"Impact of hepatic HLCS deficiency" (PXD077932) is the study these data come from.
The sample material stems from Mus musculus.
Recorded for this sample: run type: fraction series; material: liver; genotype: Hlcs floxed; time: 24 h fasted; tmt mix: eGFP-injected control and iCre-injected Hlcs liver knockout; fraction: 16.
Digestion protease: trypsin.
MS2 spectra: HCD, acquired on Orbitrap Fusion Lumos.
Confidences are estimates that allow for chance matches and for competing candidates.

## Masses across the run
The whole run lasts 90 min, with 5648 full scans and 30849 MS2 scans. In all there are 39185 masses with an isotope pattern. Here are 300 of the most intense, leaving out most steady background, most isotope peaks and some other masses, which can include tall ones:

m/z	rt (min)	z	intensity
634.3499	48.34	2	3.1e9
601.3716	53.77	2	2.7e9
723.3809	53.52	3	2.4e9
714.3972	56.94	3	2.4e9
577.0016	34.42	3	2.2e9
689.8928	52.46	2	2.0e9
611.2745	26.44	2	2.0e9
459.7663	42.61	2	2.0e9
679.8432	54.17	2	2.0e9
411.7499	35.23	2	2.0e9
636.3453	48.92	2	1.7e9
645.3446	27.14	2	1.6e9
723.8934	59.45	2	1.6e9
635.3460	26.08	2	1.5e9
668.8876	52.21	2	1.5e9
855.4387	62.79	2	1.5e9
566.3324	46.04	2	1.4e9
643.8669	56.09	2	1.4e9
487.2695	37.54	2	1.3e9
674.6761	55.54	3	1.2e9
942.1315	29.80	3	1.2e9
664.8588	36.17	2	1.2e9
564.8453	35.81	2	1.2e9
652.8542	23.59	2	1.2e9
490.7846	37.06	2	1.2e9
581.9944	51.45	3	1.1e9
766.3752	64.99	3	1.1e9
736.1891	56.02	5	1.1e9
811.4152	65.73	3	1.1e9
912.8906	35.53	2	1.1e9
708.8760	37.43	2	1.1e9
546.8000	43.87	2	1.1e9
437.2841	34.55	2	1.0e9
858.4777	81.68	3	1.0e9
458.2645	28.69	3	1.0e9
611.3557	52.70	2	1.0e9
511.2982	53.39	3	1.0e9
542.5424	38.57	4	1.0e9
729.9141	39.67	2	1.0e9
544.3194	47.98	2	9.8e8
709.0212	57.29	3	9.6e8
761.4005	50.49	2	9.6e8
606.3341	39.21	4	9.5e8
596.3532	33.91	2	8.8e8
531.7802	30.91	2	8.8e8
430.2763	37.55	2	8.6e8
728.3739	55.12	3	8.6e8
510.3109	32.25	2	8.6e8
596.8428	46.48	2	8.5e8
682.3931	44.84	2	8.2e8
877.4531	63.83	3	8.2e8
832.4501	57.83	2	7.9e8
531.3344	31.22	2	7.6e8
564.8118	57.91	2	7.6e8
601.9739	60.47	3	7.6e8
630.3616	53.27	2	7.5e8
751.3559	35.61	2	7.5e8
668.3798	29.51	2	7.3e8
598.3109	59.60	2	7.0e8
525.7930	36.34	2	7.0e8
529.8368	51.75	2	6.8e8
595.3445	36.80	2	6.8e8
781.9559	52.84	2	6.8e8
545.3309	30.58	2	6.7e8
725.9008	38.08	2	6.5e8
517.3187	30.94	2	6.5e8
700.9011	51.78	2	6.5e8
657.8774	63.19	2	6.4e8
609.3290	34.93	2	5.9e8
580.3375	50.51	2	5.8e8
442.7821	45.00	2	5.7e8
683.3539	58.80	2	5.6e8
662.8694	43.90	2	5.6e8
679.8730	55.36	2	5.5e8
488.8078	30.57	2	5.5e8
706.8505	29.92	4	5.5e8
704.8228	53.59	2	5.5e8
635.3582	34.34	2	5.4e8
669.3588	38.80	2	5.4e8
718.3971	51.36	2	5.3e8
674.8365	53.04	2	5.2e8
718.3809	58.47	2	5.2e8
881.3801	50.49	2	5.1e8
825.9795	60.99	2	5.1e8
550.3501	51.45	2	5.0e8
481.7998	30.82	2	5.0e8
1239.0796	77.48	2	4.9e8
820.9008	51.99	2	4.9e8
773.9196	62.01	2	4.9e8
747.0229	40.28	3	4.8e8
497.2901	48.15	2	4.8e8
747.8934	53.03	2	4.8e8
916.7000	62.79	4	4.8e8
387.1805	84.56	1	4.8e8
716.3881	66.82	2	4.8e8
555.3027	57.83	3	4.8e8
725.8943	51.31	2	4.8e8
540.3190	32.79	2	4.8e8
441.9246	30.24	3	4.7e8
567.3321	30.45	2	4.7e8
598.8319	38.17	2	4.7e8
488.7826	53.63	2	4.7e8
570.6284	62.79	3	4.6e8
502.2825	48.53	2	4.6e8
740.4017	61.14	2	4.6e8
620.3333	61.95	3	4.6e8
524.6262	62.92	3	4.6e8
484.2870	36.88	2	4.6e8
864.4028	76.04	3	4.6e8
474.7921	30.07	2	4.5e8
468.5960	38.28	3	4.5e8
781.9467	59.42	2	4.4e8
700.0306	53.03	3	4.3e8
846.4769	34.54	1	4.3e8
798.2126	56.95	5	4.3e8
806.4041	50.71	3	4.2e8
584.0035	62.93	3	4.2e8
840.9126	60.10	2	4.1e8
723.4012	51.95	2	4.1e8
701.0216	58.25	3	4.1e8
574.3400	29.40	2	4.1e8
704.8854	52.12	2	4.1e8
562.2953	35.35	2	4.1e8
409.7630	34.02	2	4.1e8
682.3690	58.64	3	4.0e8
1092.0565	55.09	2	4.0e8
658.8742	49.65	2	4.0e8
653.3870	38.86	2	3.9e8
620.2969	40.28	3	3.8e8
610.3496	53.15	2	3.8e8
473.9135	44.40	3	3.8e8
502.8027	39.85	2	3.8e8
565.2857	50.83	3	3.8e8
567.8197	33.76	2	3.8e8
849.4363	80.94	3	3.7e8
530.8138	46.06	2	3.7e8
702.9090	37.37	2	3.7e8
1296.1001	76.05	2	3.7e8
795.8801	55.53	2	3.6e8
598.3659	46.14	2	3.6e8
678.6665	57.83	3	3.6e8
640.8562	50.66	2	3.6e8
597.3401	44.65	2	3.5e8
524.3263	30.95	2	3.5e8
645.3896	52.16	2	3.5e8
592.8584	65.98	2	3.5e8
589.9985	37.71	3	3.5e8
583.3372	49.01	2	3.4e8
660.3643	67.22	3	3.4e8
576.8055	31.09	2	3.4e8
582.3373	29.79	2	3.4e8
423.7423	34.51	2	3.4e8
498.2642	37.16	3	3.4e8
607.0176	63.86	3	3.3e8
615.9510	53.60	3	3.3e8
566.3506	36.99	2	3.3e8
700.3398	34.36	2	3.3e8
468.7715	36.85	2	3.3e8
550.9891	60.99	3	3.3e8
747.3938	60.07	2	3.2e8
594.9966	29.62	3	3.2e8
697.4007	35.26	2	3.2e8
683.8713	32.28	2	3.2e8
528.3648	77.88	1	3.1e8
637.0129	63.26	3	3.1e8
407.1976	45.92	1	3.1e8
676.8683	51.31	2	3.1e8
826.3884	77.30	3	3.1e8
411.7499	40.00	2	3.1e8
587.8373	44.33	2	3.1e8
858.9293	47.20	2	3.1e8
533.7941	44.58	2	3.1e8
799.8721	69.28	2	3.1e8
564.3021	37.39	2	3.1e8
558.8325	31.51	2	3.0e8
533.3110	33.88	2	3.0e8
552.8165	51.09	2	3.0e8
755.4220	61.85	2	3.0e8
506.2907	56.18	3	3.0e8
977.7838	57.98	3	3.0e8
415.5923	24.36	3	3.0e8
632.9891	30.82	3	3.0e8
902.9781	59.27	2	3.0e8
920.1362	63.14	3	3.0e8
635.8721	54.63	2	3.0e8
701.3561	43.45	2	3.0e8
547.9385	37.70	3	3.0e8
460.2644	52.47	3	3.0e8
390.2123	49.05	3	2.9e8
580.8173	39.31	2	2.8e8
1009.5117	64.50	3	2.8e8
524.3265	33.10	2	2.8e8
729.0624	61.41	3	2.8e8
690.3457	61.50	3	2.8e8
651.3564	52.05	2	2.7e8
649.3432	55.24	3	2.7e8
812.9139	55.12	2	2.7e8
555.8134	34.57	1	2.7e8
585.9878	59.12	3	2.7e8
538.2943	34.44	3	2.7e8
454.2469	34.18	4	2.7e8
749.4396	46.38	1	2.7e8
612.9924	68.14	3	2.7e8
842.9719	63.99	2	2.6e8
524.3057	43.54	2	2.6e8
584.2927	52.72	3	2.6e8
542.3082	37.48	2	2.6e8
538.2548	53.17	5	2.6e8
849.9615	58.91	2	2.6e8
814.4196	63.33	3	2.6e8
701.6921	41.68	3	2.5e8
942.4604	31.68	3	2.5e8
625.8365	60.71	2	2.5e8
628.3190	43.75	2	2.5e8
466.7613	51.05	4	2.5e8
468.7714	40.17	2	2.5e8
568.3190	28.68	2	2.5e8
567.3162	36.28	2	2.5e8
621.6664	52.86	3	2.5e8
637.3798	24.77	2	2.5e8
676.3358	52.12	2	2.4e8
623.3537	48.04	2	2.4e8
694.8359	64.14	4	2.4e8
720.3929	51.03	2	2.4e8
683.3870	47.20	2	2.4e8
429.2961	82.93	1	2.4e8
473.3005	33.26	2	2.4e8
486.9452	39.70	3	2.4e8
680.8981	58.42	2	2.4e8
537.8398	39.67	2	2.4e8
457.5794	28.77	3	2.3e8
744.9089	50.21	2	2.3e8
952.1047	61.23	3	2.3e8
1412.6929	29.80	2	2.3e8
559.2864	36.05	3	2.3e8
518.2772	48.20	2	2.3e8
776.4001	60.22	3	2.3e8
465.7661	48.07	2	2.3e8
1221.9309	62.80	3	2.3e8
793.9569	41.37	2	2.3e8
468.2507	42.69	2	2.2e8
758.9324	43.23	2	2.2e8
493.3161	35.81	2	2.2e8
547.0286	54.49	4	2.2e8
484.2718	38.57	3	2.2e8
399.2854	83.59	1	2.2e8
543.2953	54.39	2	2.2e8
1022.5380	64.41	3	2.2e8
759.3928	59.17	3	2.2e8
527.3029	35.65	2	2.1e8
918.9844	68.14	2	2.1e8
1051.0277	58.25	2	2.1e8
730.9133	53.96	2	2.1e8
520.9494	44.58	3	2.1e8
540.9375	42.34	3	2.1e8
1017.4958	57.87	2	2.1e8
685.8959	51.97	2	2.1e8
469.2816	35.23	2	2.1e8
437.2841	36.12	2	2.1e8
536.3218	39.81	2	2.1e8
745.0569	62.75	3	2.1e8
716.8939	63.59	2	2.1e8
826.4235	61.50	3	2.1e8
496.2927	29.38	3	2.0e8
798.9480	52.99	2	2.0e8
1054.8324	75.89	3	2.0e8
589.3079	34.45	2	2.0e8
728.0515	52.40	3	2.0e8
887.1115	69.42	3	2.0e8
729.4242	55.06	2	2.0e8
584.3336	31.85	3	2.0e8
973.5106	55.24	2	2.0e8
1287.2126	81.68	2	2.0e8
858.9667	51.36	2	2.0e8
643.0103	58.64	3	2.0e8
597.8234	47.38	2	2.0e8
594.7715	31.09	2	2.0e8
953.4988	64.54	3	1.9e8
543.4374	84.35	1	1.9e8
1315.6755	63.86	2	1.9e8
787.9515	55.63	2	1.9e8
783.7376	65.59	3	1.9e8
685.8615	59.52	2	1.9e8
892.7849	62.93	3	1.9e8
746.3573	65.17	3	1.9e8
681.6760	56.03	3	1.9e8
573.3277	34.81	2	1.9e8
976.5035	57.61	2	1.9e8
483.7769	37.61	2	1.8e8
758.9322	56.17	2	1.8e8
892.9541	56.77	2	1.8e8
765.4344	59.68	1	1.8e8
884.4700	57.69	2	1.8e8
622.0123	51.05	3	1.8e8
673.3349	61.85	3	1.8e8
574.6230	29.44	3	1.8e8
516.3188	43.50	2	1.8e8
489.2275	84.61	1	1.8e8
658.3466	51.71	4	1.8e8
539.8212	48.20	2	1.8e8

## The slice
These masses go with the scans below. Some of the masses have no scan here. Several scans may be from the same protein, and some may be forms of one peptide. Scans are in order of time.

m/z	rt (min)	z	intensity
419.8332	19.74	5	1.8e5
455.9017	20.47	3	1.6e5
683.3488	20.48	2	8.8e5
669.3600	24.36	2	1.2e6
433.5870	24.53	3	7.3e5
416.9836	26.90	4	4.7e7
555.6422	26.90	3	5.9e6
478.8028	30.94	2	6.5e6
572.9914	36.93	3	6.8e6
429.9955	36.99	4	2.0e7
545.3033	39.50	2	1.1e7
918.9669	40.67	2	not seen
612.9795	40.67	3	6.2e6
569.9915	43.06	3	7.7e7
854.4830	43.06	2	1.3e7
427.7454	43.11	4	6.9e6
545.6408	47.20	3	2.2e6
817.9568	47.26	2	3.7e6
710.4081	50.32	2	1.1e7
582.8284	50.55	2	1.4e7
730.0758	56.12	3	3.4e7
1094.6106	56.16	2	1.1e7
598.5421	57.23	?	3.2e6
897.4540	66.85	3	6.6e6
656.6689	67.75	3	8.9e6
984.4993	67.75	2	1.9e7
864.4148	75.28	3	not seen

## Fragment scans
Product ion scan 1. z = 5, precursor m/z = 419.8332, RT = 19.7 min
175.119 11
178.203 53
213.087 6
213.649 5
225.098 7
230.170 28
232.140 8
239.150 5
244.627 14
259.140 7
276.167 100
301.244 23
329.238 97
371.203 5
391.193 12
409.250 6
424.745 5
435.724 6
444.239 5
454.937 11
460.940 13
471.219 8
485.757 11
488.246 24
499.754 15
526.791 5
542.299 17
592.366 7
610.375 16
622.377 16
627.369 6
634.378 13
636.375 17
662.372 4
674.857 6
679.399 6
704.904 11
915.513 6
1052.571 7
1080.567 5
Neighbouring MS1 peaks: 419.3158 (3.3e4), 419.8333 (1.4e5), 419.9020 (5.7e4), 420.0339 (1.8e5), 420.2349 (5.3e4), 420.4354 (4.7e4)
Peaks accounted for:
- 175.119: y1
- 213.087: PD internal
- 225.098: SH internal
- 230.170: intact tag
- 244.627: y4^2
- 259.140: y2-17
- 276.167: y2
- 301.244: a1
- 329.238: b1
- 391.193: y3
- 424.745: b6^2
- 471.219: y4-17
- 488.246: y4
- 592.366: b4-18
- 610.375: b4
- 627.369: b10-18^2
- 636.375: b10^2
- 674.857: y12^2
- 704.904: b11^2
Top candidate: [TMT6plex]-VPPSHTVRPAHQAPDTR
ID confidence: almost certain
Protein: Abscission/NoCut checkpoint regulator (Zfyve19, Q9DAZ9)

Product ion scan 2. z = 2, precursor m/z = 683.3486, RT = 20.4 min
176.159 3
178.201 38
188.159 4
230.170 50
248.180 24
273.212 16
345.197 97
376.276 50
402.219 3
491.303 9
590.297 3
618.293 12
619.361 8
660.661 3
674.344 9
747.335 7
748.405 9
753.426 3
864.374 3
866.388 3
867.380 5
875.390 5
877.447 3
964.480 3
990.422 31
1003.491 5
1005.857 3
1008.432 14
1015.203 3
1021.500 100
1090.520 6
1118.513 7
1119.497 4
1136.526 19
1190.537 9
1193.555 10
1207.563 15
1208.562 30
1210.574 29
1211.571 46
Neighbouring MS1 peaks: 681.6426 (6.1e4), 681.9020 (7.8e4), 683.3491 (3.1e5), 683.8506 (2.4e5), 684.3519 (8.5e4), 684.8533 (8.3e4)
Peaks accounted for:
- 230.170: intact tag
- 345.197: b1
- 376.276: y1
- 402.219: b2
- 491.303: y2
- 590.297: a4
- 618.293: b4
- 619.361: y3
- 674.344: parent-18^2
- 747.335: b5
- 748.405: y4
- 875.390: b6
- 877.447: y5
- 964.480: y6
- 990.422: b7
- 1003.491: y7-18
- 1021.500: y7
Top candidate: [TMT6plex]-N[Deamidated]GSEEQDK[TMT6plex]
ID confidence: almost certain
Protein: Kinectin (Ktn1, Q61595)

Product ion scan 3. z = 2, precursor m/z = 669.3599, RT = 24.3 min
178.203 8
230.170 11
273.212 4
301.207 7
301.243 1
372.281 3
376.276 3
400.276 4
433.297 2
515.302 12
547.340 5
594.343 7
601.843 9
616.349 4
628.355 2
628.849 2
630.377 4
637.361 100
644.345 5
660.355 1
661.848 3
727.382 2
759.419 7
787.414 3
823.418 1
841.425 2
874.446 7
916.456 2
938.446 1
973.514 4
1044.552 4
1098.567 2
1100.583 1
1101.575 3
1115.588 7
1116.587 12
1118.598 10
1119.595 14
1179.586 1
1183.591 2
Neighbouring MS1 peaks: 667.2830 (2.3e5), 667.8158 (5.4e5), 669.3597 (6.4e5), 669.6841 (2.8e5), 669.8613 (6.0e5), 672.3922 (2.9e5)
Peaks accounted for:
- 230.170: intact tag
- 273.212: a1
- 301.207: b1
- 372.281: a2
- 376.276: y1
- 400.276: b2
- 433.297: y2
- 515.302: b3
- 547.340: y3
- 616.349: a4
- 630.377: y4-64
- 637.361: parent-64^2
- 644.345: b4
- 660.355: parent-18^2
- 727.382: b5-64
- 759.419: y5-64
- 823.418: y5
- 841.425: b6-64
- 874.446: y6-64
- 938.446: y6
- 973.514: y7-64
Top candidate: [TMT6plex]-AVDEM[Oxidation]NGK[TMT6plex]
ID confidence: almost certain
Protein: Polyadenylate-binding protein 1 (Pabpc1, P29341)

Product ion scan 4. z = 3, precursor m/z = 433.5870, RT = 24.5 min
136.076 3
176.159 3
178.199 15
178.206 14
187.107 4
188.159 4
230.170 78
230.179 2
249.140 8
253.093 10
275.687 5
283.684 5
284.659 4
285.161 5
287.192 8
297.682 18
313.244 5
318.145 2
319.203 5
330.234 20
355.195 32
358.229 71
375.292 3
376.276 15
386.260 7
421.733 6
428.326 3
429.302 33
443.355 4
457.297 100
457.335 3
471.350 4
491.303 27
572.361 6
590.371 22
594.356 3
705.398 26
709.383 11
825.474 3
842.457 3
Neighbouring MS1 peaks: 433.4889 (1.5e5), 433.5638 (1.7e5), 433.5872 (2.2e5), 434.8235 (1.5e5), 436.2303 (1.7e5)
Peaks accounted for:
- 230.170: intact tag
- 253.093: HD internal
- 287.192: b1
- 297.682: b4^2
- 330.234: a2
- 355.195: b5^2
- 358.229: b2
- 421.733: y5^2
- 429.302: a3
- 457.297: b3
- 457.335: VK[TMT6plex] internal
- 491.303: y2
- 572.361: y3-18
- 590.371: y3
- 594.356: b4
- 705.398: y4
- 709.383: b5
- 842.457: y5
Top candidate: [TMT6plex]-GAVHDVK[TMT6plex]D
ID confidence: almost certain
Protein: Dermcidin (DCD, P81605, Homo sapiens), a common contaminant

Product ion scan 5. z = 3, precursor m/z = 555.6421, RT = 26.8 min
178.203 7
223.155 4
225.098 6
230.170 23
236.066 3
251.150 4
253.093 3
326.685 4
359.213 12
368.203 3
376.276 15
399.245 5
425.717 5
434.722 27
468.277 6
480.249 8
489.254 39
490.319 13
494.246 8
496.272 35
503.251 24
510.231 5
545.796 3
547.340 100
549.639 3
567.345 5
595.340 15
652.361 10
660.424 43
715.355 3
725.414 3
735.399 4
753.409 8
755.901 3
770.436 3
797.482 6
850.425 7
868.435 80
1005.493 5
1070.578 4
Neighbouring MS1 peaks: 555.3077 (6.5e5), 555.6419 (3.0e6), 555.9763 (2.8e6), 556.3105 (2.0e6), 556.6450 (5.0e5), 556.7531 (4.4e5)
Peaks accounted for:
- 223.155: HL-28 internal
- 225.098: DH-28 internal
- 230.170: intact tag
- 251.150: HL internal
- 253.093: DH internal
- 326.685: b4^2
- 359.213: b1
- 368.203: b5-18^2
- 376.276: y1
- 399.245: y5^2
- 425.717: b6-18^2
- 434.722: b6^2
- 468.277: a2
- 490.319: y2
- 494.246: b7-18^2
- 496.272: b2
- 503.251: b7^2
- 547.340: y3
- 549.639: parent-18^3
- 567.345: a3
- 595.340: b3
- 652.361: b4
- 660.424: y4
- 725.414: a5
- 735.399: b5-18
- 753.409: b5
- 797.482: y5
- 850.425: b6-18
- 868.435: b6
- 1005.493: b7
- 1070.578: y8
Top candidate: [TMT6plex]-EHVGTDHLGNK[TMT6plex]
ID confidence: almost certain
Protein: NADH dehydrogenase [ubiquinone] 1 alpha subcomplex assembly factor 2 (Ndufaf2, Q59J78)

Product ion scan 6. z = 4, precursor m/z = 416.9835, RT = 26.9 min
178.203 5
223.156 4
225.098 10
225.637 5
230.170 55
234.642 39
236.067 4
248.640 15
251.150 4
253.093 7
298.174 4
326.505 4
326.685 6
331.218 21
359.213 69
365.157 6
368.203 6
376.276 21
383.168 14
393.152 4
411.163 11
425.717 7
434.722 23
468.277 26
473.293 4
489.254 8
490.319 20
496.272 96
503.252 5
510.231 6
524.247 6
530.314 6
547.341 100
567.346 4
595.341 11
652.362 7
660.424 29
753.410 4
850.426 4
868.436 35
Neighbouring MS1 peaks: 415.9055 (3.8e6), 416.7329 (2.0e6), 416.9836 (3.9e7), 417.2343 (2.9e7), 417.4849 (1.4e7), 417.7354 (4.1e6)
The same neutral mass as scan 5, at another charge and at about the same time. Recurring here: scan 5's b5, b6, b6^2, b7^2, y1, y2, y3 and y4.
Peaks accounted for:
- 223.156: HL-28 internal
- 225.098: DH-28 internal
- 230.170: intact tag
- 248.640: b2^2
- 251.150: HL internal
- 253.093: DH internal
- 298.174: b3^2
- 326.685: b4^2
- 331.218: a1
- 359.213: b1
- 368.203: b5-18^2
- 376.276: y1
- 411.163: GTDH internal
- 425.717: b6-18^2
- 434.722: b6^2
- 468.277: a2
- 473.293: y2-17
- 490.319: y2
- 496.272: b2
- 503.252: b7^2
- 530.314: y3-17
- 547.341: y3
- 567.346: a3
- 595.341: b3
- 652.362: b4
- 660.424: y4
- 753.410: b5
- 850.426: b6-18
- 868.436: b6
Top candidate: [TMT6plex]-EHVGTDHLGNK[TMT6plex]
ID confidence: almost certain
Protein: NADH dehydrogenase [ubiquinone] 1 alpha subcomplex assembly factor 2 (Ndufaf2, Q59J78)

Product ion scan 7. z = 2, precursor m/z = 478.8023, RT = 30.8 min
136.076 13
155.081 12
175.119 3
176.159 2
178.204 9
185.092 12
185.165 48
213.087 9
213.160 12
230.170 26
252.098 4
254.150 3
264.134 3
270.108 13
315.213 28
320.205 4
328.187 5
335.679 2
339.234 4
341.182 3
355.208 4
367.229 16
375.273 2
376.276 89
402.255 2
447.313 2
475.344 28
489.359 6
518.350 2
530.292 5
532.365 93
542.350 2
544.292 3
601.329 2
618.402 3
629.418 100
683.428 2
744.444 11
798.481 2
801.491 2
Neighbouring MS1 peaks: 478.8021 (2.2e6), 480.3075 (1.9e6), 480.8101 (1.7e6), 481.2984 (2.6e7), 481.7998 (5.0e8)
Peaks accounted for:
- 155.081: PG internal
- 185.092: DP-28 internal
- 185.165: a2
- 213.087: DP internal
- 213.160: b2
- 230.170: intact tag
- 254.150: PGV internal
- 270.108: DPG internal
- 315.213: y4^2
- 328.187: b3
- 376.276: y1
- 475.344: y2
- 532.365: y3
- 629.418: y4
- 744.444: y5
Top candidate: LVDPGVK[TMT6plex]
ID confidence: almost certain
Protein: Signal recognition particle subunit SRP54 (Srp54, P14576) (or a close relative)

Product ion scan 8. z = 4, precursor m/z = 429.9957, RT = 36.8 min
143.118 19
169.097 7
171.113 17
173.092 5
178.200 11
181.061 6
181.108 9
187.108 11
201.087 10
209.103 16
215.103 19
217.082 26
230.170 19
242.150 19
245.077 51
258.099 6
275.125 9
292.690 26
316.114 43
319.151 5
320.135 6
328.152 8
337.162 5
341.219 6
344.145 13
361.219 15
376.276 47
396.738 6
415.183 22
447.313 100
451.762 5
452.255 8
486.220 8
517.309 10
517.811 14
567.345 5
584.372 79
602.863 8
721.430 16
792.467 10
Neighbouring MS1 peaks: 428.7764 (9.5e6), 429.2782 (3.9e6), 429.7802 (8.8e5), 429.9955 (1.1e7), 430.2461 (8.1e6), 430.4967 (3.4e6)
Peaks accounted for:
- 143.118: AV-28 internal
- 171.113: AV internal
- 173.092: EA-28 internal
- 181.108: AH-28 internal
- 187.108: a2
- 201.087: EA internal
- 209.103: AH internal
- 215.103: b2
- 217.082: DE-28 internal
- 230.170: intact tag
- 242.150: LQ internal
- 245.077: DE internal
- 275.125: HH internal
- 292.690: y3^2
- 316.114: DEA internal
- 337.162: QAH internal
- 341.219: VLQ internal
- 344.145: b3
- 361.219: y4^2
- 376.276: y1
- 396.738: y5^2
- 415.183: b4
- 447.313: y2
- 452.255: y6-17^2
- 517.309: y7^2
- 567.345: y3-17
- 584.372: y3
- 721.430: y4
- 792.467: y5
Top candidate: VDEAVAVLQAHHAK[TMT6plex]
ID confidence: almost certain
Protein: a variant or close relative of Polyadenylate-binding protein 1 (Pabpc1, P29341)

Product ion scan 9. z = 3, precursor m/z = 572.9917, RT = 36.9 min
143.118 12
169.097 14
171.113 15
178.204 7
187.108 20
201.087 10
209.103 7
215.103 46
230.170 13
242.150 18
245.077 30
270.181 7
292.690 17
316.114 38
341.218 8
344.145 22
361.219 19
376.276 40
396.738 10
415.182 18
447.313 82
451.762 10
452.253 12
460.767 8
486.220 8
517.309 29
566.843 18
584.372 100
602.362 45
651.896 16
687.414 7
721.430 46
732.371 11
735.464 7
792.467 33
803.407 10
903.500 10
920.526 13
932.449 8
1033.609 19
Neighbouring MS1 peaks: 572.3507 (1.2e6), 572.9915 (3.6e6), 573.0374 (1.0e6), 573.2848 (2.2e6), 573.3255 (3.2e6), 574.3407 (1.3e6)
Same neutral mass as scan 8, in a different charge state and at about the same time. Shared peaks include scan 8's y2, y3, y3^2, y4, y4^2, y5, y5^2 and y7^2.
Peaks accounted for:
- 143.118: AV-28 internal
- 171.113: AV internal
- 187.108: a2
- 201.087: EA internal
- 209.103: AH internal
- 215.103: b2
- 230.170: intact tag
- 242.150: LQ internal
- 245.077: DE internal
- 270.181: VAV internal
- 292.690: y3^2
- 316.114: DEA internal
- 341.218: VLQ internal
- 344.145: b3
- 361.219: y4^2
- 376.276: y1
- 396.738: y5^2
- 415.182: b4
- 447.313: y2
- 452.253: y6-17^2
- 460.767: y6^2
- 517.309: y7^2
- 566.843: y8^2
- 584.372: y3
- 602.362: y9^2
- 651.896: y10^2
- 687.414: y11^2
- 721.430: y4
- 792.467: y5
- 903.500: y6-17
- 920.526: y6
- 1033.609: y7
Top candidate: VDEAVAVLQAHHAK[TMT6plex]
ID confidence: almost certain
Protein: a variant or close relative of Polyadenylate-binding protein 1 (Pabpc1, P29341)

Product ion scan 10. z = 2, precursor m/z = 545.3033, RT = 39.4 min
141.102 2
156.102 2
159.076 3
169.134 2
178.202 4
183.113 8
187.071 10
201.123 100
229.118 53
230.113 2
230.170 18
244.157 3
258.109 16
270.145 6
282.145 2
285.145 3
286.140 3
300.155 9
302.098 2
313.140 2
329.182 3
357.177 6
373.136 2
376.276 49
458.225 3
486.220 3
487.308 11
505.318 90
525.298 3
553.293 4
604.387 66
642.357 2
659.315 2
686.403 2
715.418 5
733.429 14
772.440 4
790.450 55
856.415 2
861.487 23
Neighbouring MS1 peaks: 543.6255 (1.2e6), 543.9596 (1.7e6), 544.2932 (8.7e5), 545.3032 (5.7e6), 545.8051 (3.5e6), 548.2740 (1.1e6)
Peaks accounted for:
- 159.076: GE-28 internal
- 187.071: GE internal
- 201.123: a2
- 229.118: b2
- 230.170: intact tag
- 258.109: AGE internal
- 282.145: b3-18
- 286.140: GEV internal
- 300.155: b3
- 329.182: a4
- 357.177: b4
- 376.276: y1
- 458.225: a5
- 486.220: b5
- 487.308: y2-18
- 505.318: y2
- 604.387: y3
- 715.418: y4-18
- 733.429: y4
- 772.440: y5-18
- 790.450: y5
- 861.487: y6
Top candidate: DLAGEVEK[TMT6plex]
ID confidence: almost certain
Protein: AP-1 complex subunit gamma-1 (Ap1g1, P22892)

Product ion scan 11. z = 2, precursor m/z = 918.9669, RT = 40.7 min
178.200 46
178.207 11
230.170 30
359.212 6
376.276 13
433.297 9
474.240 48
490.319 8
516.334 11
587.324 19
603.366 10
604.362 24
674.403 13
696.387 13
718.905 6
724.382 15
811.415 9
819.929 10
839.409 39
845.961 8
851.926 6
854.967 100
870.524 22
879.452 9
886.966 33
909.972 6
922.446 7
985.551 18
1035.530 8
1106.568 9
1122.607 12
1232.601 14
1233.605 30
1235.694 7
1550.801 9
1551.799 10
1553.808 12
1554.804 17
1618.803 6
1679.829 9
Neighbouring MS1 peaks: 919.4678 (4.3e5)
Peaks accounted for:
- 230.170: intact tag
- 359.212: b1
- 376.276: y1
- 433.297: y2
- 474.240: b2
- 516.334: y3-64
- 587.324: b3
- 603.366: y4-64
- 674.403: y5-64
- 696.387: a4
- 724.382: b4
- 811.415: a5
- 839.409: b5
- 886.966: parent-64^2
- 922.446: b6-64
- 1035.530: b7-64
- 1106.568: b8-64
- 1232.601: y9-18
Top candidate: [TMT6plex]-EDLHDM[Oxidation]LASM[Oxidation]GK[TMT6plex]
ID confidence: almost certain
Protein: Myosin, light chain 12A, regulatory, non-sarcomeric (Myl12a, Q6ZWQ9)

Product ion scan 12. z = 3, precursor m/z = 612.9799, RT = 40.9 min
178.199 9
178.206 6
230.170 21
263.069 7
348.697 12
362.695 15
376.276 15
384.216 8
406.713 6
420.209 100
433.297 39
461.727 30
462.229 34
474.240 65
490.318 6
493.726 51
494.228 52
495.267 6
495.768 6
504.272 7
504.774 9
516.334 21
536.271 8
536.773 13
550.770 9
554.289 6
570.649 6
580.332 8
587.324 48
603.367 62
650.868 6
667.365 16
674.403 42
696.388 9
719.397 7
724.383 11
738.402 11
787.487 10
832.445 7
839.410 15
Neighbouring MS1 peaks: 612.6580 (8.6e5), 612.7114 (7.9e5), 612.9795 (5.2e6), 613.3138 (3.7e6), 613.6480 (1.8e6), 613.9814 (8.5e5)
The same neutral mass as scan 11, at another charge and at about the same time. Recurring here: that scan's b2, b3, b4, b5, y1 and y2.
Peaks accounted for:
- 230.170: intact tag
- 263.069: DM[Oxidation] internal
- 362.695: b4^2
- 376.276: y1
- 420.209: b5^2
- 433.297: y2
- 474.240: b2
- 493.726: b6^2
- 494.228: b6^2+i
- 516.334: y3-64
- 580.332: y3
- 587.324: b3
- 603.367: y4-64
- 667.365: y4
- 674.403: y5-64
- 696.388: a4
- 724.383: b4
- 738.402: y5
- 787.487: y6-64
- 839.410: b5
Top candidate: [TMT6plex]-EDLHDM[Oxidation]LASM[Oxidation]GK[TMT6plex]
ID confidence: almost certain
Protein: Myosin, light chain 12A, regulatory, non-sarcomeric (Myl12a, Q6ZWQ9)

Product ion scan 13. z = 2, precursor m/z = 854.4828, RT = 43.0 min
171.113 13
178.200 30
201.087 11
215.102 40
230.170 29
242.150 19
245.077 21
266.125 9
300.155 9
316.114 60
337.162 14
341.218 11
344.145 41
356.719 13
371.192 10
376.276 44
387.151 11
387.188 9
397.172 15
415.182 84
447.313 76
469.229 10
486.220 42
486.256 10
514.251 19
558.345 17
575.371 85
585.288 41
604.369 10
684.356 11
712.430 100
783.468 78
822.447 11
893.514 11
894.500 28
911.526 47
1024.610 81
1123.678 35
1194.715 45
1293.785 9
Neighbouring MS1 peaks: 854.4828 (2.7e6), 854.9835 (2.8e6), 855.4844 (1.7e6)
Peaks accounted for:
- 171.113: AV internal
- 201.087: EA internal
- 215.102: b2
- 230.170: intact tag
- 242.150: LQ internal
- 245.077: DE internal
- 266.125: HQ internal
- 300.155: EAV internal
- 316.114: DEA internal
- 337.162: QAH internal
- 341.218: VLQ internal
- 344.145: b3
- 371.192: EAVA internal
- 376.276: y1
- 387.188: a4
- 397.172: b4-18
- 415.182: b4
- 447.313: y2
- 486.256: a5
- 514.251: b5
- 558.345: y3-17
- 575.371: y3
- 585.288: b6
- 684.356: b7
- 712.430: y4
- 783.468: y5
- 894.500: y6-17
- 911.526: y6
- 1024.610: y7
- 1123.678: y8
- 1194.715: y9
- 1293.785: y10
Top candidate: VDEAVAVLQAHQAK[TMT6plex]
ID confidence: almost certain
Protein: Polyadenylate-binding protein 1 (Pabpc1, P29341)

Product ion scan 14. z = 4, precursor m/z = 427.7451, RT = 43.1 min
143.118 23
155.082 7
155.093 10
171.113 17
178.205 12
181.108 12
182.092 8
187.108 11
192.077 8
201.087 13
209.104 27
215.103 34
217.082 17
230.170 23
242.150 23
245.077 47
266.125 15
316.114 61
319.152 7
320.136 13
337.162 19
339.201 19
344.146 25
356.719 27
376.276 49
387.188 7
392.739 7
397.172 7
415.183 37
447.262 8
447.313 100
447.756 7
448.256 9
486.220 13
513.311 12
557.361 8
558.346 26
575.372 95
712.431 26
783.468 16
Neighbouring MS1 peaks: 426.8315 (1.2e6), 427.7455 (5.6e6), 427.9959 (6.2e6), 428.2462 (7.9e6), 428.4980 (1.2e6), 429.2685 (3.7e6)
Same neutral mass as scan 13, in a different charge state and at about the same time. The peaks in common include scan 13's b2, b3, b4, y1, y2, y3, y4 and y5.
Peaks accounted for:
- 143.118: AV-28 internal
- 171.113: AV internal
- 181.108: AH-28 internal
- 187.108: a2
- 201.087: EA internal
- 209.104: AH internal
- 215.103: b2
- 217.082: DE-28 internal
- 230.170: intact tag
- 242.150: LQ internal
- 245.077: DE internal
- 266.125: HQ internal
- 316.114: DEA internal
- 337.162: QAH internal
- 344.146: b3
- 356.719: y4^2
- 376.276: y1
- 387.188: a4
- 397.172: b4-18
- 415.183: b4
- 447.313: y2
- 447.756: y6-17^2
- 557.361: y3-18
- 558.346: y3-17
- 575.372: y3
- 712.431: y4
- 783.468: y5
Top candidate: VDEAVAVLQAHQAK[TMT6plex]
ID confidence: almost certain
Protein: Polyadenylate-binding protein 1 (Pabpc1, P29341)

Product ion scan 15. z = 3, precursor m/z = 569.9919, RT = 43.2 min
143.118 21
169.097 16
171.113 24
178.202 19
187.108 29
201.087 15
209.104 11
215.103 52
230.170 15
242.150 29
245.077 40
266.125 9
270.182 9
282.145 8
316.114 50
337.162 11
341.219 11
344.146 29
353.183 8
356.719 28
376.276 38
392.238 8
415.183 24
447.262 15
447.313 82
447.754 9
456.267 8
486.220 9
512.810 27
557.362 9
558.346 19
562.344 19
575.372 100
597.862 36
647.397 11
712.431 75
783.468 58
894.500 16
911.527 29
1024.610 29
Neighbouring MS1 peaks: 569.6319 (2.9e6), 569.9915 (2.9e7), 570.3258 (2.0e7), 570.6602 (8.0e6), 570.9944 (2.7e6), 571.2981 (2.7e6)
Same neutral mass as scan 14, in a different charge state and at about the same time. The peaks in common include scan 14's b3, b4, y1, y2, y3, y4, y4^2 and y5.
Peaks accounted for:
- 143.118: AV-28 internal
- 171.113: AV internal
- 187.108: a2
- 201.087: EA internal
- 209.104: AH internal
- 215.103: b2
- 230.170: intact tag
- 242.150: LQ internal
- 245.077: DE internal
- 266.125: HQ internal
- 270.182: VAV internal
- 316.114: DEA internal
- 337.162: QAH internal
- 341.219: VLQ internal
- 344.146: b3
- 356.719: y4^2
- 376.276: y1
- 392.238: y5^2
- 415.183: b4
- 447.313: y2
- 447.754: y6-17^2
- 456.267: y6^2
- 512.810: y7^2
- 557.362: y3-18
- 558.346: y3-17
- 562.344: y8^2
- 575.372: y3
- 597.862: y9^2
- 647.397: y10^2
- 712.431: y4
- 783.468: y5
- 894.500: y6-17
- 911.527: y6
- 1024.610: y7
Top candidate: VDEAVAVLQAHQAK[TMT6plex]
ID confidence: almost certain
Protein: Polyadenylate-binding protein 1 (Pabpc1, P29341)

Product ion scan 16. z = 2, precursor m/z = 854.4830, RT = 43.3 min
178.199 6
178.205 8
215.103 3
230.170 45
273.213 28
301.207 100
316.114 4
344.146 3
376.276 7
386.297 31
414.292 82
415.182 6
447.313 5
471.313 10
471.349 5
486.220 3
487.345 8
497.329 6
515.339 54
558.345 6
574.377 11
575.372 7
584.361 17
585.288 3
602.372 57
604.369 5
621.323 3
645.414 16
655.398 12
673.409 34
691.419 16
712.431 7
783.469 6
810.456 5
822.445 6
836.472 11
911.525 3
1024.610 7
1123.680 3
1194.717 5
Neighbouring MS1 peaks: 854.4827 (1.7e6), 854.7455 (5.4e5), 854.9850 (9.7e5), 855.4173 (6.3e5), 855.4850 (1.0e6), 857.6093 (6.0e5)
Same neutral mass as scan 14, in a different charge state and at about the same time. Shared peaks include that scan's b2, b3, b4, y1, y2, y3, y4 and y5.
Peaks accounted for:
- 215.103: b2
- 230.170: intact tag
- 344.146: b3
- 376.276: y1
- 415.182: b4
- 447.313: y2
- 558.345: y3-17
- 575.372: y3
- 585.288: b6
- 712.431: y4
- 783.469: y5
- 911.525: y6
- 1024.610: y7
- 1123.680: y8
- 1194.717: y9
Top candidate: VDEAVAVLQAHQAK[TMT6plex]
ID confidence: highly likely
Protein: Polyadenylate-binding protein 1 (Pabpc1, P29341)

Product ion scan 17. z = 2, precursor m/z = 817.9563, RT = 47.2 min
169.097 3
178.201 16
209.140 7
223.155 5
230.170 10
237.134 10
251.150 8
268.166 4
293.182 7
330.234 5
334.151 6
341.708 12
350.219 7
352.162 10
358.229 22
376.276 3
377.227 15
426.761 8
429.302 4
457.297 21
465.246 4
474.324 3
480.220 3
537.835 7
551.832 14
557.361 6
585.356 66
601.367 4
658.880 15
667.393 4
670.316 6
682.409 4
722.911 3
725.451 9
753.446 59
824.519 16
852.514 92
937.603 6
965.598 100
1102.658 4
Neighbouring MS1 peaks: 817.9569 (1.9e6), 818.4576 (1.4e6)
Peaks accounted for:
- 169.097: PA internal
- 209.140: HV-28 internal
- 223.155: LH-28 internal
- 230.170: intact tag
- 237.134: HV internal
- 251.150: LH internal
- 268.166: PAV internal
- 330.234: a1
- 350.219: VLH internal
- 352.162: HVD internal
- 358.229: b1
- 429.302: a2
- 457.297: b2
- 465.246: LHVD internal
- 480.220: HVDQ internal
- 551.832: b8^2
- 557.361: a3
- 585.356: b3
- 601.367: b9^2
- 658.880: b10^2
- 670.316: y6
- 682.409: b4
- 722.911: b11^2
- 725.451: a5
- 753.446: b5
- 824.519: a6
- 852.514: b6
- 937.603: a7
- 965.598: b7
- 1102.658: b8
Top candidate: [TMT6plex]-QVQPAVLHVDQTA
ID confidence: almost certain
Protein: Caveolae-associated protein 2 (Cavin2, Q63918)

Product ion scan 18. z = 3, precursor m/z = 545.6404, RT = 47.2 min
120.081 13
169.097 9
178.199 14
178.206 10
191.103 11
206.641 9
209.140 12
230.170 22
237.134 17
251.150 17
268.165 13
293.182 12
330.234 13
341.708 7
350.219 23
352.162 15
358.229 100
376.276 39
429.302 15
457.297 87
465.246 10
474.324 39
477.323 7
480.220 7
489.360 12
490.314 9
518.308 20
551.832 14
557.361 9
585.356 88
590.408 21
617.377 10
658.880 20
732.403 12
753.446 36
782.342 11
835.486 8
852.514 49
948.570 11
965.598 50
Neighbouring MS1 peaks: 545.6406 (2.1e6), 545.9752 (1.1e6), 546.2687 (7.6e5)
Same neutral mass as scan 17, at another charge and at about the same time. The peaks in common include that scan's b1, b2, b3, b5, b6, b7, b8^2 and b10^2.
Peaks accounted for:
- 169.097: PA internal
- 191.103: y2
- 209.140: HV-28 internal
- 230.170: intact tag
- 237.134: HV internal
- 251.150: LH internal
- 268.165: PAV internal
- 330.234: a1
- 350.219: VLH internal
- 352.162: HVD internal
- 358.229: b1
- 429.302: a2
- 457.297: b2
- 465.246: LHVD internal
- 480.220: HVDQ internal
- 518.308: PAVLH internal
- 551.832: b8^2
- 557.361: a3
- 585.356: b3
- 617.377: PAVLHV internal
- 658.880: b10^2
- 753.446: b5
- 835.486: b6-17
- 852.514: b6
- 948.570: b7-17
- 965.598: b7
Top candidate: [TMT6plex]-QVQPAVLHVDQTA
ID confidence: almost certain
Protein: Caveolae-associated protein 2 (Cavin2, Q63918)

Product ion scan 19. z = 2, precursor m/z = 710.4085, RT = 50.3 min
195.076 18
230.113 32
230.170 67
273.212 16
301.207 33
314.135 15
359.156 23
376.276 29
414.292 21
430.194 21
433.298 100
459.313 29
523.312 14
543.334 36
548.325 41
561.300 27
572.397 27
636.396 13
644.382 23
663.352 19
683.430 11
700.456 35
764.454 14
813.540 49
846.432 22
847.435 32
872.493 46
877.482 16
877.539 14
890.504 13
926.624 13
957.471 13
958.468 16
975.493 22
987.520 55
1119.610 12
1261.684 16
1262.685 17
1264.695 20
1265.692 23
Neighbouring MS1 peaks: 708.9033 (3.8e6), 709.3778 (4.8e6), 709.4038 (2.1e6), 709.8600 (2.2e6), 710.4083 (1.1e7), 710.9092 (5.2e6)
Peaks accounted for:
- 230.113: b2
- 230.170: intact tag
- 359.156: b3
- 376.276: y1
- 430.194: b4
- 459.313: y2-64
- 523.312: y2
- 572.397: y3-64
- 636.396: y3
- 700.456: y4-64
- 764.454: y4
- 813.540: y5-64
- 877.539: y5
- 926.624: y6-64
Top candidate: TQEAIIQIM[Oxidation]K[TMT6plex]
ID confidence: highly likely
Protein: Cullin-5 (Cul5, Q9D5V5)

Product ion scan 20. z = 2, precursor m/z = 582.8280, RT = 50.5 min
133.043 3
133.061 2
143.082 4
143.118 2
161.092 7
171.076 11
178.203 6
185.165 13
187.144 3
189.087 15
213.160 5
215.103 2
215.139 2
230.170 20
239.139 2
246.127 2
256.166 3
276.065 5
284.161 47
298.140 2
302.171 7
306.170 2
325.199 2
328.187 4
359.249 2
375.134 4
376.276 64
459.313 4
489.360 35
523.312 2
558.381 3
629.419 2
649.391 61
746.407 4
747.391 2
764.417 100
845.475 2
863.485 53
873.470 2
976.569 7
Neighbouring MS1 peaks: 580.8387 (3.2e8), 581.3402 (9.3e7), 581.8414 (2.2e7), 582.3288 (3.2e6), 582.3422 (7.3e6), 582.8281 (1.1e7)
Peaks accounted for:
- 133.043: imm(C(cam))
- 161.092: a2
- 171.076: b2-18
- 185.165: IV-28 internal
- 187.144: TI-28 internal
- 189.087: b2
- 213.160: IV internal
- 215.103: VD internal
- 215.139: TI internal
- 230.170: intact tag
- 276.065: DC[Carbamidomethyl] internal
- 284.161: b3-18
- 302.171: b3
- 328.187: IVD internal
- 359.249: y1-17
- 375.134: VDC[Carbamidomethyl] internal
- 376.276: y1
- 489.360: y2
- 649.391: y3
- 746.407: y4-18
- 747.391: y4-17
- 764.417: y4
- 845.475: y5-18
- 863.485: y5
- 976.569: y6
Top candidate: STIVDC[Carbamidomethyl]LK[TMT6plex]
ID confidence: almost certain
Protein: AP-1 complex subunit gamma-1 (Ap1g1, P22892)

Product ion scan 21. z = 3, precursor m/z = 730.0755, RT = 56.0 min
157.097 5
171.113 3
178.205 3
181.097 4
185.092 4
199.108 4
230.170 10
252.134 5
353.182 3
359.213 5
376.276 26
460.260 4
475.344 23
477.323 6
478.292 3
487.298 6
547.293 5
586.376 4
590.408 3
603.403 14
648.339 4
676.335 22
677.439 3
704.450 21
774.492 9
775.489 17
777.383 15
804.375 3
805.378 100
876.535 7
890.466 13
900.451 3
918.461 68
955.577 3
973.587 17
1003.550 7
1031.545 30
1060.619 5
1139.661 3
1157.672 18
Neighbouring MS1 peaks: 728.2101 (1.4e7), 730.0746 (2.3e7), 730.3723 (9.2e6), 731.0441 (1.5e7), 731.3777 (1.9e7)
Peaks accounted for:
- 157.097: PS-28 internal
- 171.113: PT-28 internal
- 181.097: PT-18 internal
- 185.092: PS internal
- 199.108: PT internal
- 230.170: intact tag
- 359.213: b1
- 376.276: y1
- 460.260: b2
- 475.344: y2
- 478.292: y7-18^2
- 487.298: y7^2
- 547.293: b3
- 586.376: y3-17
- 603.403: y3
- 648.339: a4
- 676.335: b4
- 704.450: y4
- 775.489: y5
- 777.383: a5
- 805.378: b5
- 876.535: y6
- 890.466: a6
- 900.451: b6-18
- 918.461: b6
- 955.577: y7-18
- 973.587: y7
- 1003.550: a7
- 1031.545: b7
- 1060.619: y8
- 1139.661: y9-18
- 1157.672: y9
Top candidate: [TMT6plex]-ETSEELLPSPTATQVK[TMT6plex]
ID confidence: almost certain
Protein: NADH dehydrogenase [ubiquinone] 1 alpha subcomplex assembly factor 2 (Ndufaf2, Q59J78)

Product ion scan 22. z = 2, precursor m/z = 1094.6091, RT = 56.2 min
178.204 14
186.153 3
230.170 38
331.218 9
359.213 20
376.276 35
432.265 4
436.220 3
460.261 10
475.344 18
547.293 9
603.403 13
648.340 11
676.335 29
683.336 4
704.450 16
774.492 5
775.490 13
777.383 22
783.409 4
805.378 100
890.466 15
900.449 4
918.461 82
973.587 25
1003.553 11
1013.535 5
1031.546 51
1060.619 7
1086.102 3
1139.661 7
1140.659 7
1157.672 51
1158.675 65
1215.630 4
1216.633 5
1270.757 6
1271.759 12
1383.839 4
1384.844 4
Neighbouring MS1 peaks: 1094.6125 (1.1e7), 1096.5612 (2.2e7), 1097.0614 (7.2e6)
The same neutral mass as scan 21, at another charge and at about the same time. The peaks in common include that scan's y1, y2, y3, y4, y5, y7, y8 and y9.
Peaks accounted for:
- 230.170: intact tag
- 331.218: a1
- 359.213: b1
- 376.276: y1
- 432.265: a2
- 460.261: b2
- 475.344: y2
- 547.293: b3
- 603.403: y3
- 648.340: a4
- 676.335: b4
- 704.450: y4
- 775.490: y5
- 777.383: a5
- 805.378: b5
- 890.466: a6
- 900.449: b6-18
- 918.461: b6
- 973.587: y7
- 1003.553: a7
- 1013.535: b7-18
- 1031.546: b7
- 1060.619: y8
- 1086.102: parent-17^2
- 1139.661: y9-18
- 1140.659: y9-18+i
- 1157.672: y9
- 1158.675: y9+i
- 1215.630: b9
- 1216.633: b9+i
- 1270.757: y10
- 1383.839: y11
- 1384.844: y11+i
Top candidate: [TMT6plex]-ETSEELLPSPTATQVK[TMT6plex]
ID confidence: almost certain
Protein: NADH dehydrogenase [ubiquinone] 1 alpha subcomplex assembly factor 2 (Ndufaf2, Q59J78)

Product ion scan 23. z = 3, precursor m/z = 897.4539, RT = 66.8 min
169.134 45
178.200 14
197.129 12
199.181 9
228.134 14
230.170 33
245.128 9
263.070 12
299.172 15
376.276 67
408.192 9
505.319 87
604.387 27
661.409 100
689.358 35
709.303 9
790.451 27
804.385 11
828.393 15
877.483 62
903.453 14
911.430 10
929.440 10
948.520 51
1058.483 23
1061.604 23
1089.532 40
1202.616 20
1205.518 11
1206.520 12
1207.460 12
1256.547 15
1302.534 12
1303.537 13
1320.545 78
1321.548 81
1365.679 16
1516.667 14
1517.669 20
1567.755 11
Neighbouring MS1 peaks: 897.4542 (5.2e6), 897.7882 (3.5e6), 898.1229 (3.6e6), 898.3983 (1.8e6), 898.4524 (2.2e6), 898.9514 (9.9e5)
Peaks accounted for:
- 169.134: PV-28 internal
- 197.129: PV internal
- 230.170: intact tag
- 245.128: PF internal
- 263.070: M[Oxidation]D internal
- 376.276: y1
- 408.192: PFY internal
- 505.319: y2
- 604.387: y3
- 661.409: y4
- 790.451: y5
- 828.393: b7
- 877.483: y6
- 911.430: b8-18
- 929.440: b8
- 948.520: y7
- 1058.483: b9
- 1061.604: y8
- 1205.518: b10
- 1206.520: b10+i
- 1256.547: b11-64
- 1302.534: b11-18
- 1303.537: b11-18+i
- 1320.545: b11
- 1321.548: b11+i
- 1516.667: b13
- 1517.669: b13+i
Top candidate: IPFYGSYTEM[Oxidation]DPVIIASEGVEK[TMT6plex]
ID confidence: almost certain
Protein: Signal recognition particle subunit SRP54 (Srp54, P14576)

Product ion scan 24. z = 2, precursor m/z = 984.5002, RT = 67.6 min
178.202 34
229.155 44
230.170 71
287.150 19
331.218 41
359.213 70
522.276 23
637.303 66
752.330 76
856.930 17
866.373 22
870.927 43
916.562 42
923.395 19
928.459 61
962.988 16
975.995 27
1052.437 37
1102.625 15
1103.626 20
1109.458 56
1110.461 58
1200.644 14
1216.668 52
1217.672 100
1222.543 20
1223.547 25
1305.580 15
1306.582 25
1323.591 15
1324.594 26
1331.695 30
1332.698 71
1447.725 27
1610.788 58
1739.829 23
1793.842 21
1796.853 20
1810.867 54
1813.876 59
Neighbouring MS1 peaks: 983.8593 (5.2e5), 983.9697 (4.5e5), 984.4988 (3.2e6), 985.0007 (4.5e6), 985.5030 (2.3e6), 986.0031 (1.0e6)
Peaks accounted for:
- 229.155: y2
- 230.170: intact tag
- 331.218: a1
- 359.213: b1
- 522.276: b2
- 637.303: b3
- 752.330: b4
- 866.373: b5
- 916.562: y8
- 923.395: b6
- 975.995: parent-17^2
- 1052.437: b7
- 1102.625: y10
- 1103.626: y10+i
- 1109.458: b8
- 1110.461: b8+i
- 1216.668: y11
- 1222.543: b9
- 1223.547: b9+i
- 1305.580: b10-18
- 1323.591: b10
- 1331.695: y12
- 1739.829: b13
Top candidate: [TMT6plex]-EYDDNGEGITIFRPL
ID confidence: almost certain
Protein: Protein disulfide-isomerase A3 (Pdia3, P27773)

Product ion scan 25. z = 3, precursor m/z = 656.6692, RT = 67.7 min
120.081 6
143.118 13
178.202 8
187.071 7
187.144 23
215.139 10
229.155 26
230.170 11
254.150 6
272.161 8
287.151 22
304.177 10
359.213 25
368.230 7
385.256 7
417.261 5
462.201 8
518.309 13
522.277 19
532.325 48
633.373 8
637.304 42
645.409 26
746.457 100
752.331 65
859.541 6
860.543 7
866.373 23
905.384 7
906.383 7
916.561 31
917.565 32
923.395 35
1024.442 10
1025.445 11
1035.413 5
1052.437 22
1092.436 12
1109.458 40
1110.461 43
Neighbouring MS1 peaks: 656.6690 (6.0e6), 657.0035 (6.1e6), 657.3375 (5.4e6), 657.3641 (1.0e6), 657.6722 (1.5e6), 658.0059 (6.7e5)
Same neutral mass as scan 24, at another charge and at about the same time. Recurring here: scan 24's b3, b4, b5, b6, b7, b8, y2 and y8.
Peaks accounted for:
- 120.081: imm(F)
- 187.071: GE internal
- 187.144: IT-28 internal
- 215.139: IT internal
- 229.155: y2
- 230.170: intact tag
- 254.150: GIT-18 internal
- 272.161: GIT internal
- 304.177: FR internal
- 359.213: b1
- 368.230: y3-17
- 385.256: y3
- 417.261: IFR internal
- 518.309: TIFR internal
- 522.277: b2
- 532.325: y4
- 637.304: b3
- 645.409: y5
- 746.457: y6
- 752.331: b4
- 859.541: y7
- 866.373: b5
- 905.384: b6-18
- 906.383: b6-18+i
- 916.561: y8
- 917.565: y8+i
- 923.395: b6
- 1024.442: a7
- 1025.445: a7+i
- 1035.413: b7-17
- 1052.437: b7
- 1092.436: b8-17
- 1109.458: b8
- 1110.461: b8+i
Top candidate: [TMT6plex]-EYDDNGEGITIFRPL
ID confidence: almost certain
Protein: Protein disulfide-isomerase A3 (Pdia3, P27773)

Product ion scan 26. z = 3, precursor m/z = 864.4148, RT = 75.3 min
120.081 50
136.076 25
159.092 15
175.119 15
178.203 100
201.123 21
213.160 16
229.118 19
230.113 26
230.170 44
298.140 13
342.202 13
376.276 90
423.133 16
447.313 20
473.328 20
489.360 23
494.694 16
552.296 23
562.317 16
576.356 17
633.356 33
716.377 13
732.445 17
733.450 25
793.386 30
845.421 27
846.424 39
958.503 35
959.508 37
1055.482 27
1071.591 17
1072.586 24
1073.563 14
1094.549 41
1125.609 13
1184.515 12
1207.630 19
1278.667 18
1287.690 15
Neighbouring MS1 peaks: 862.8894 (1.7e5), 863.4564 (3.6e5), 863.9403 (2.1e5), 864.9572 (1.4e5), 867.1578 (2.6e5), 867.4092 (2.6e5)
Peaks accounted for:
- 120.081: imm(F)
- 136.076: imm(Y)
- 175.119: y1
- 230.170: intact tag
- 423.133: C[Carbamidomethyl]FD internal
- 562.317: b3
- 633.356: b4
- 793.386: b5
- 1055.482: b7
- 1094.549: y9
- 1184.515: b8
- 1207.630: y10
- 1278.667: y11
Top candidate: [TMT6plex]-NAFAC[Carbamidomethyl]FDEEAIGTIQEDYLR
ID confidence: highly likely
Protein: Myosin, light chain 12A, regulatory, non-sarcomeric (Myl12a, Q6ZWQ9)
Looks chimeric with: [TMT6plex]-EVSGNELIQTYTYEGVEAK[TMT6plex]/3 at m/z 863.45, with y1 376.276, y2 447.313, y3 576.356, b5 716.377, y5 732.445, b6 845.421, b7 958.503, b8 1071.591

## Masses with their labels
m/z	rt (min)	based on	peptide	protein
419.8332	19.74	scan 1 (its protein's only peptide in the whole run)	[TMT6plex]-VPPSHTVRPAHQAPDTR	Zfyve19 (rests on one peptide)
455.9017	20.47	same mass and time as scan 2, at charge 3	[TMT6plex]-N[Deamidated]GSEEQDK[TMT6plex]	Ktn1
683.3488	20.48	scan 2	[TMT6plex]-N[Deamidated]GSEEQDK[TMT6plex]	Ktn1
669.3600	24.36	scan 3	[TMT6plex]-AVDEM[Oxidation]NGK[TMT6plex]	Pabpc1
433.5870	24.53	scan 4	[TMT6plex]-GAVHDVK[TMT6plex]D	DCD of Homo sapiens, a contaminant
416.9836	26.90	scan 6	[TMT6plex]-EHVGTDHLGNK[TMT6plex]	Ndufaf2
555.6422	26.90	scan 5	[TMT6plex]-EHVGTDHLGNK[TMT6plex]	Ndufaf2
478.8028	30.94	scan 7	LVDPGVK[TMT6plex]	Srp54 (or a close relative)
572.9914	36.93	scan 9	VDEAVAVLQAHHAK[TMT6plex]	a variant or close relative of Pabpc1
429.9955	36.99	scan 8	VDEAVAVLQAHHAK[TMT6plex]	a variant or close relative of Pabpc1
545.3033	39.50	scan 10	DLAGEVEK[TMT6plex]	Ap1g1
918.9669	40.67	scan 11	[TMT6plex]-EDLHDM[Oxidation]LASM[Oxidation]GK[TMT6plex]	Myl12a
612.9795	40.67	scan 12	[TMT6plex]-EDLHDM[Oxidation]LASM[Oxidation]GK[TMT6plex]	Myl12a
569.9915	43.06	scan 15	VDEAVAVLQAHQAK[TMT6plex]	Pabpc1
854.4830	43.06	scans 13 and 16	VDEAVAVLQAHQAK[TMT6plex]	Pabpc1
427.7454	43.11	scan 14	VDEAVAVLQAHQAK[TMT6plex]	Pabpc1
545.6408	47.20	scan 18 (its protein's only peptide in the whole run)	[TMT6plex]-QVQPAVLHVDQTA	Cavin2 (rests on one peptide)
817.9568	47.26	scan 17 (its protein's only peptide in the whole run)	[TMT6plex]-QVQPAVLHVDQTA	Cavin2 (rests on one peptide)
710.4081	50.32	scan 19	TQEAIIQIM[Oxidation]K[TMT6plex]	Cul5
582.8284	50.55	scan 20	STIVDC[Carbamidomethyl]LK[TMT6plex]	Ap1g1
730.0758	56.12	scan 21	[TMT6plex]-ETSEELLPSPTATQVK[TMT6plex]	Ndufaf2
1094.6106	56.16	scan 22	[TMT6plex]-ETSEELLPSPTATQVK[TMT6plex]	Ndufaf2
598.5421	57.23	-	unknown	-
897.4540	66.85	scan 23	IPFYGSYTEM[Oxidation]DPVIIASEGVEK[TMT6plex]	Srp54
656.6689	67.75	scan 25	[TMT6plex]-EYDDNGEGITIFRPL	Pdia3
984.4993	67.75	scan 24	[TMT6plex]-EYDDNGEGITIFRPL	Pdia3
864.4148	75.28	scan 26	[TMT6plex]-NAFAC[Carbamidomethyl]FDEEAIGTIQEDYLR	Myl12a

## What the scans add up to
- Scans 3, 8, 9, 13, 14, 15 and 16: 3 peptides of Polyadenylate-binding protein 1 (Pabpc1, P29341) or of its close relatives.
- Scans 5, 6, 21 and 22: 2 peptides of NADH dehydrogenase [ubiquinone] 1 alpha subcomplex assembly factor 2 (Ndufaf2, Q59J78). These scans cover residues 21-31 and 114-129 of its 168 residues.
- Scans 7 and 23: 2 peptides of Signal recognition particle subunit SRP54 (Srp54, P14576). These scans cover residues 86-92 and 157-178 of its 504 residues. 1 of the peptides could also come from a close relative.
- Scans 10 and 20: 2 peptides of AP-1 complex subunit gamma-1 (Ap1g1, P22892). These scans cover residues 137-144 and 348-355 of its 822 residues.
- Scans 11, 12 and 26: 2 peptides of Myosin, light chain 12A, regulatory, non-sarcomeric (Myl12a, Q6ZWQ9). These scans cover residues 52-63 and 105-124 of its 172 residues.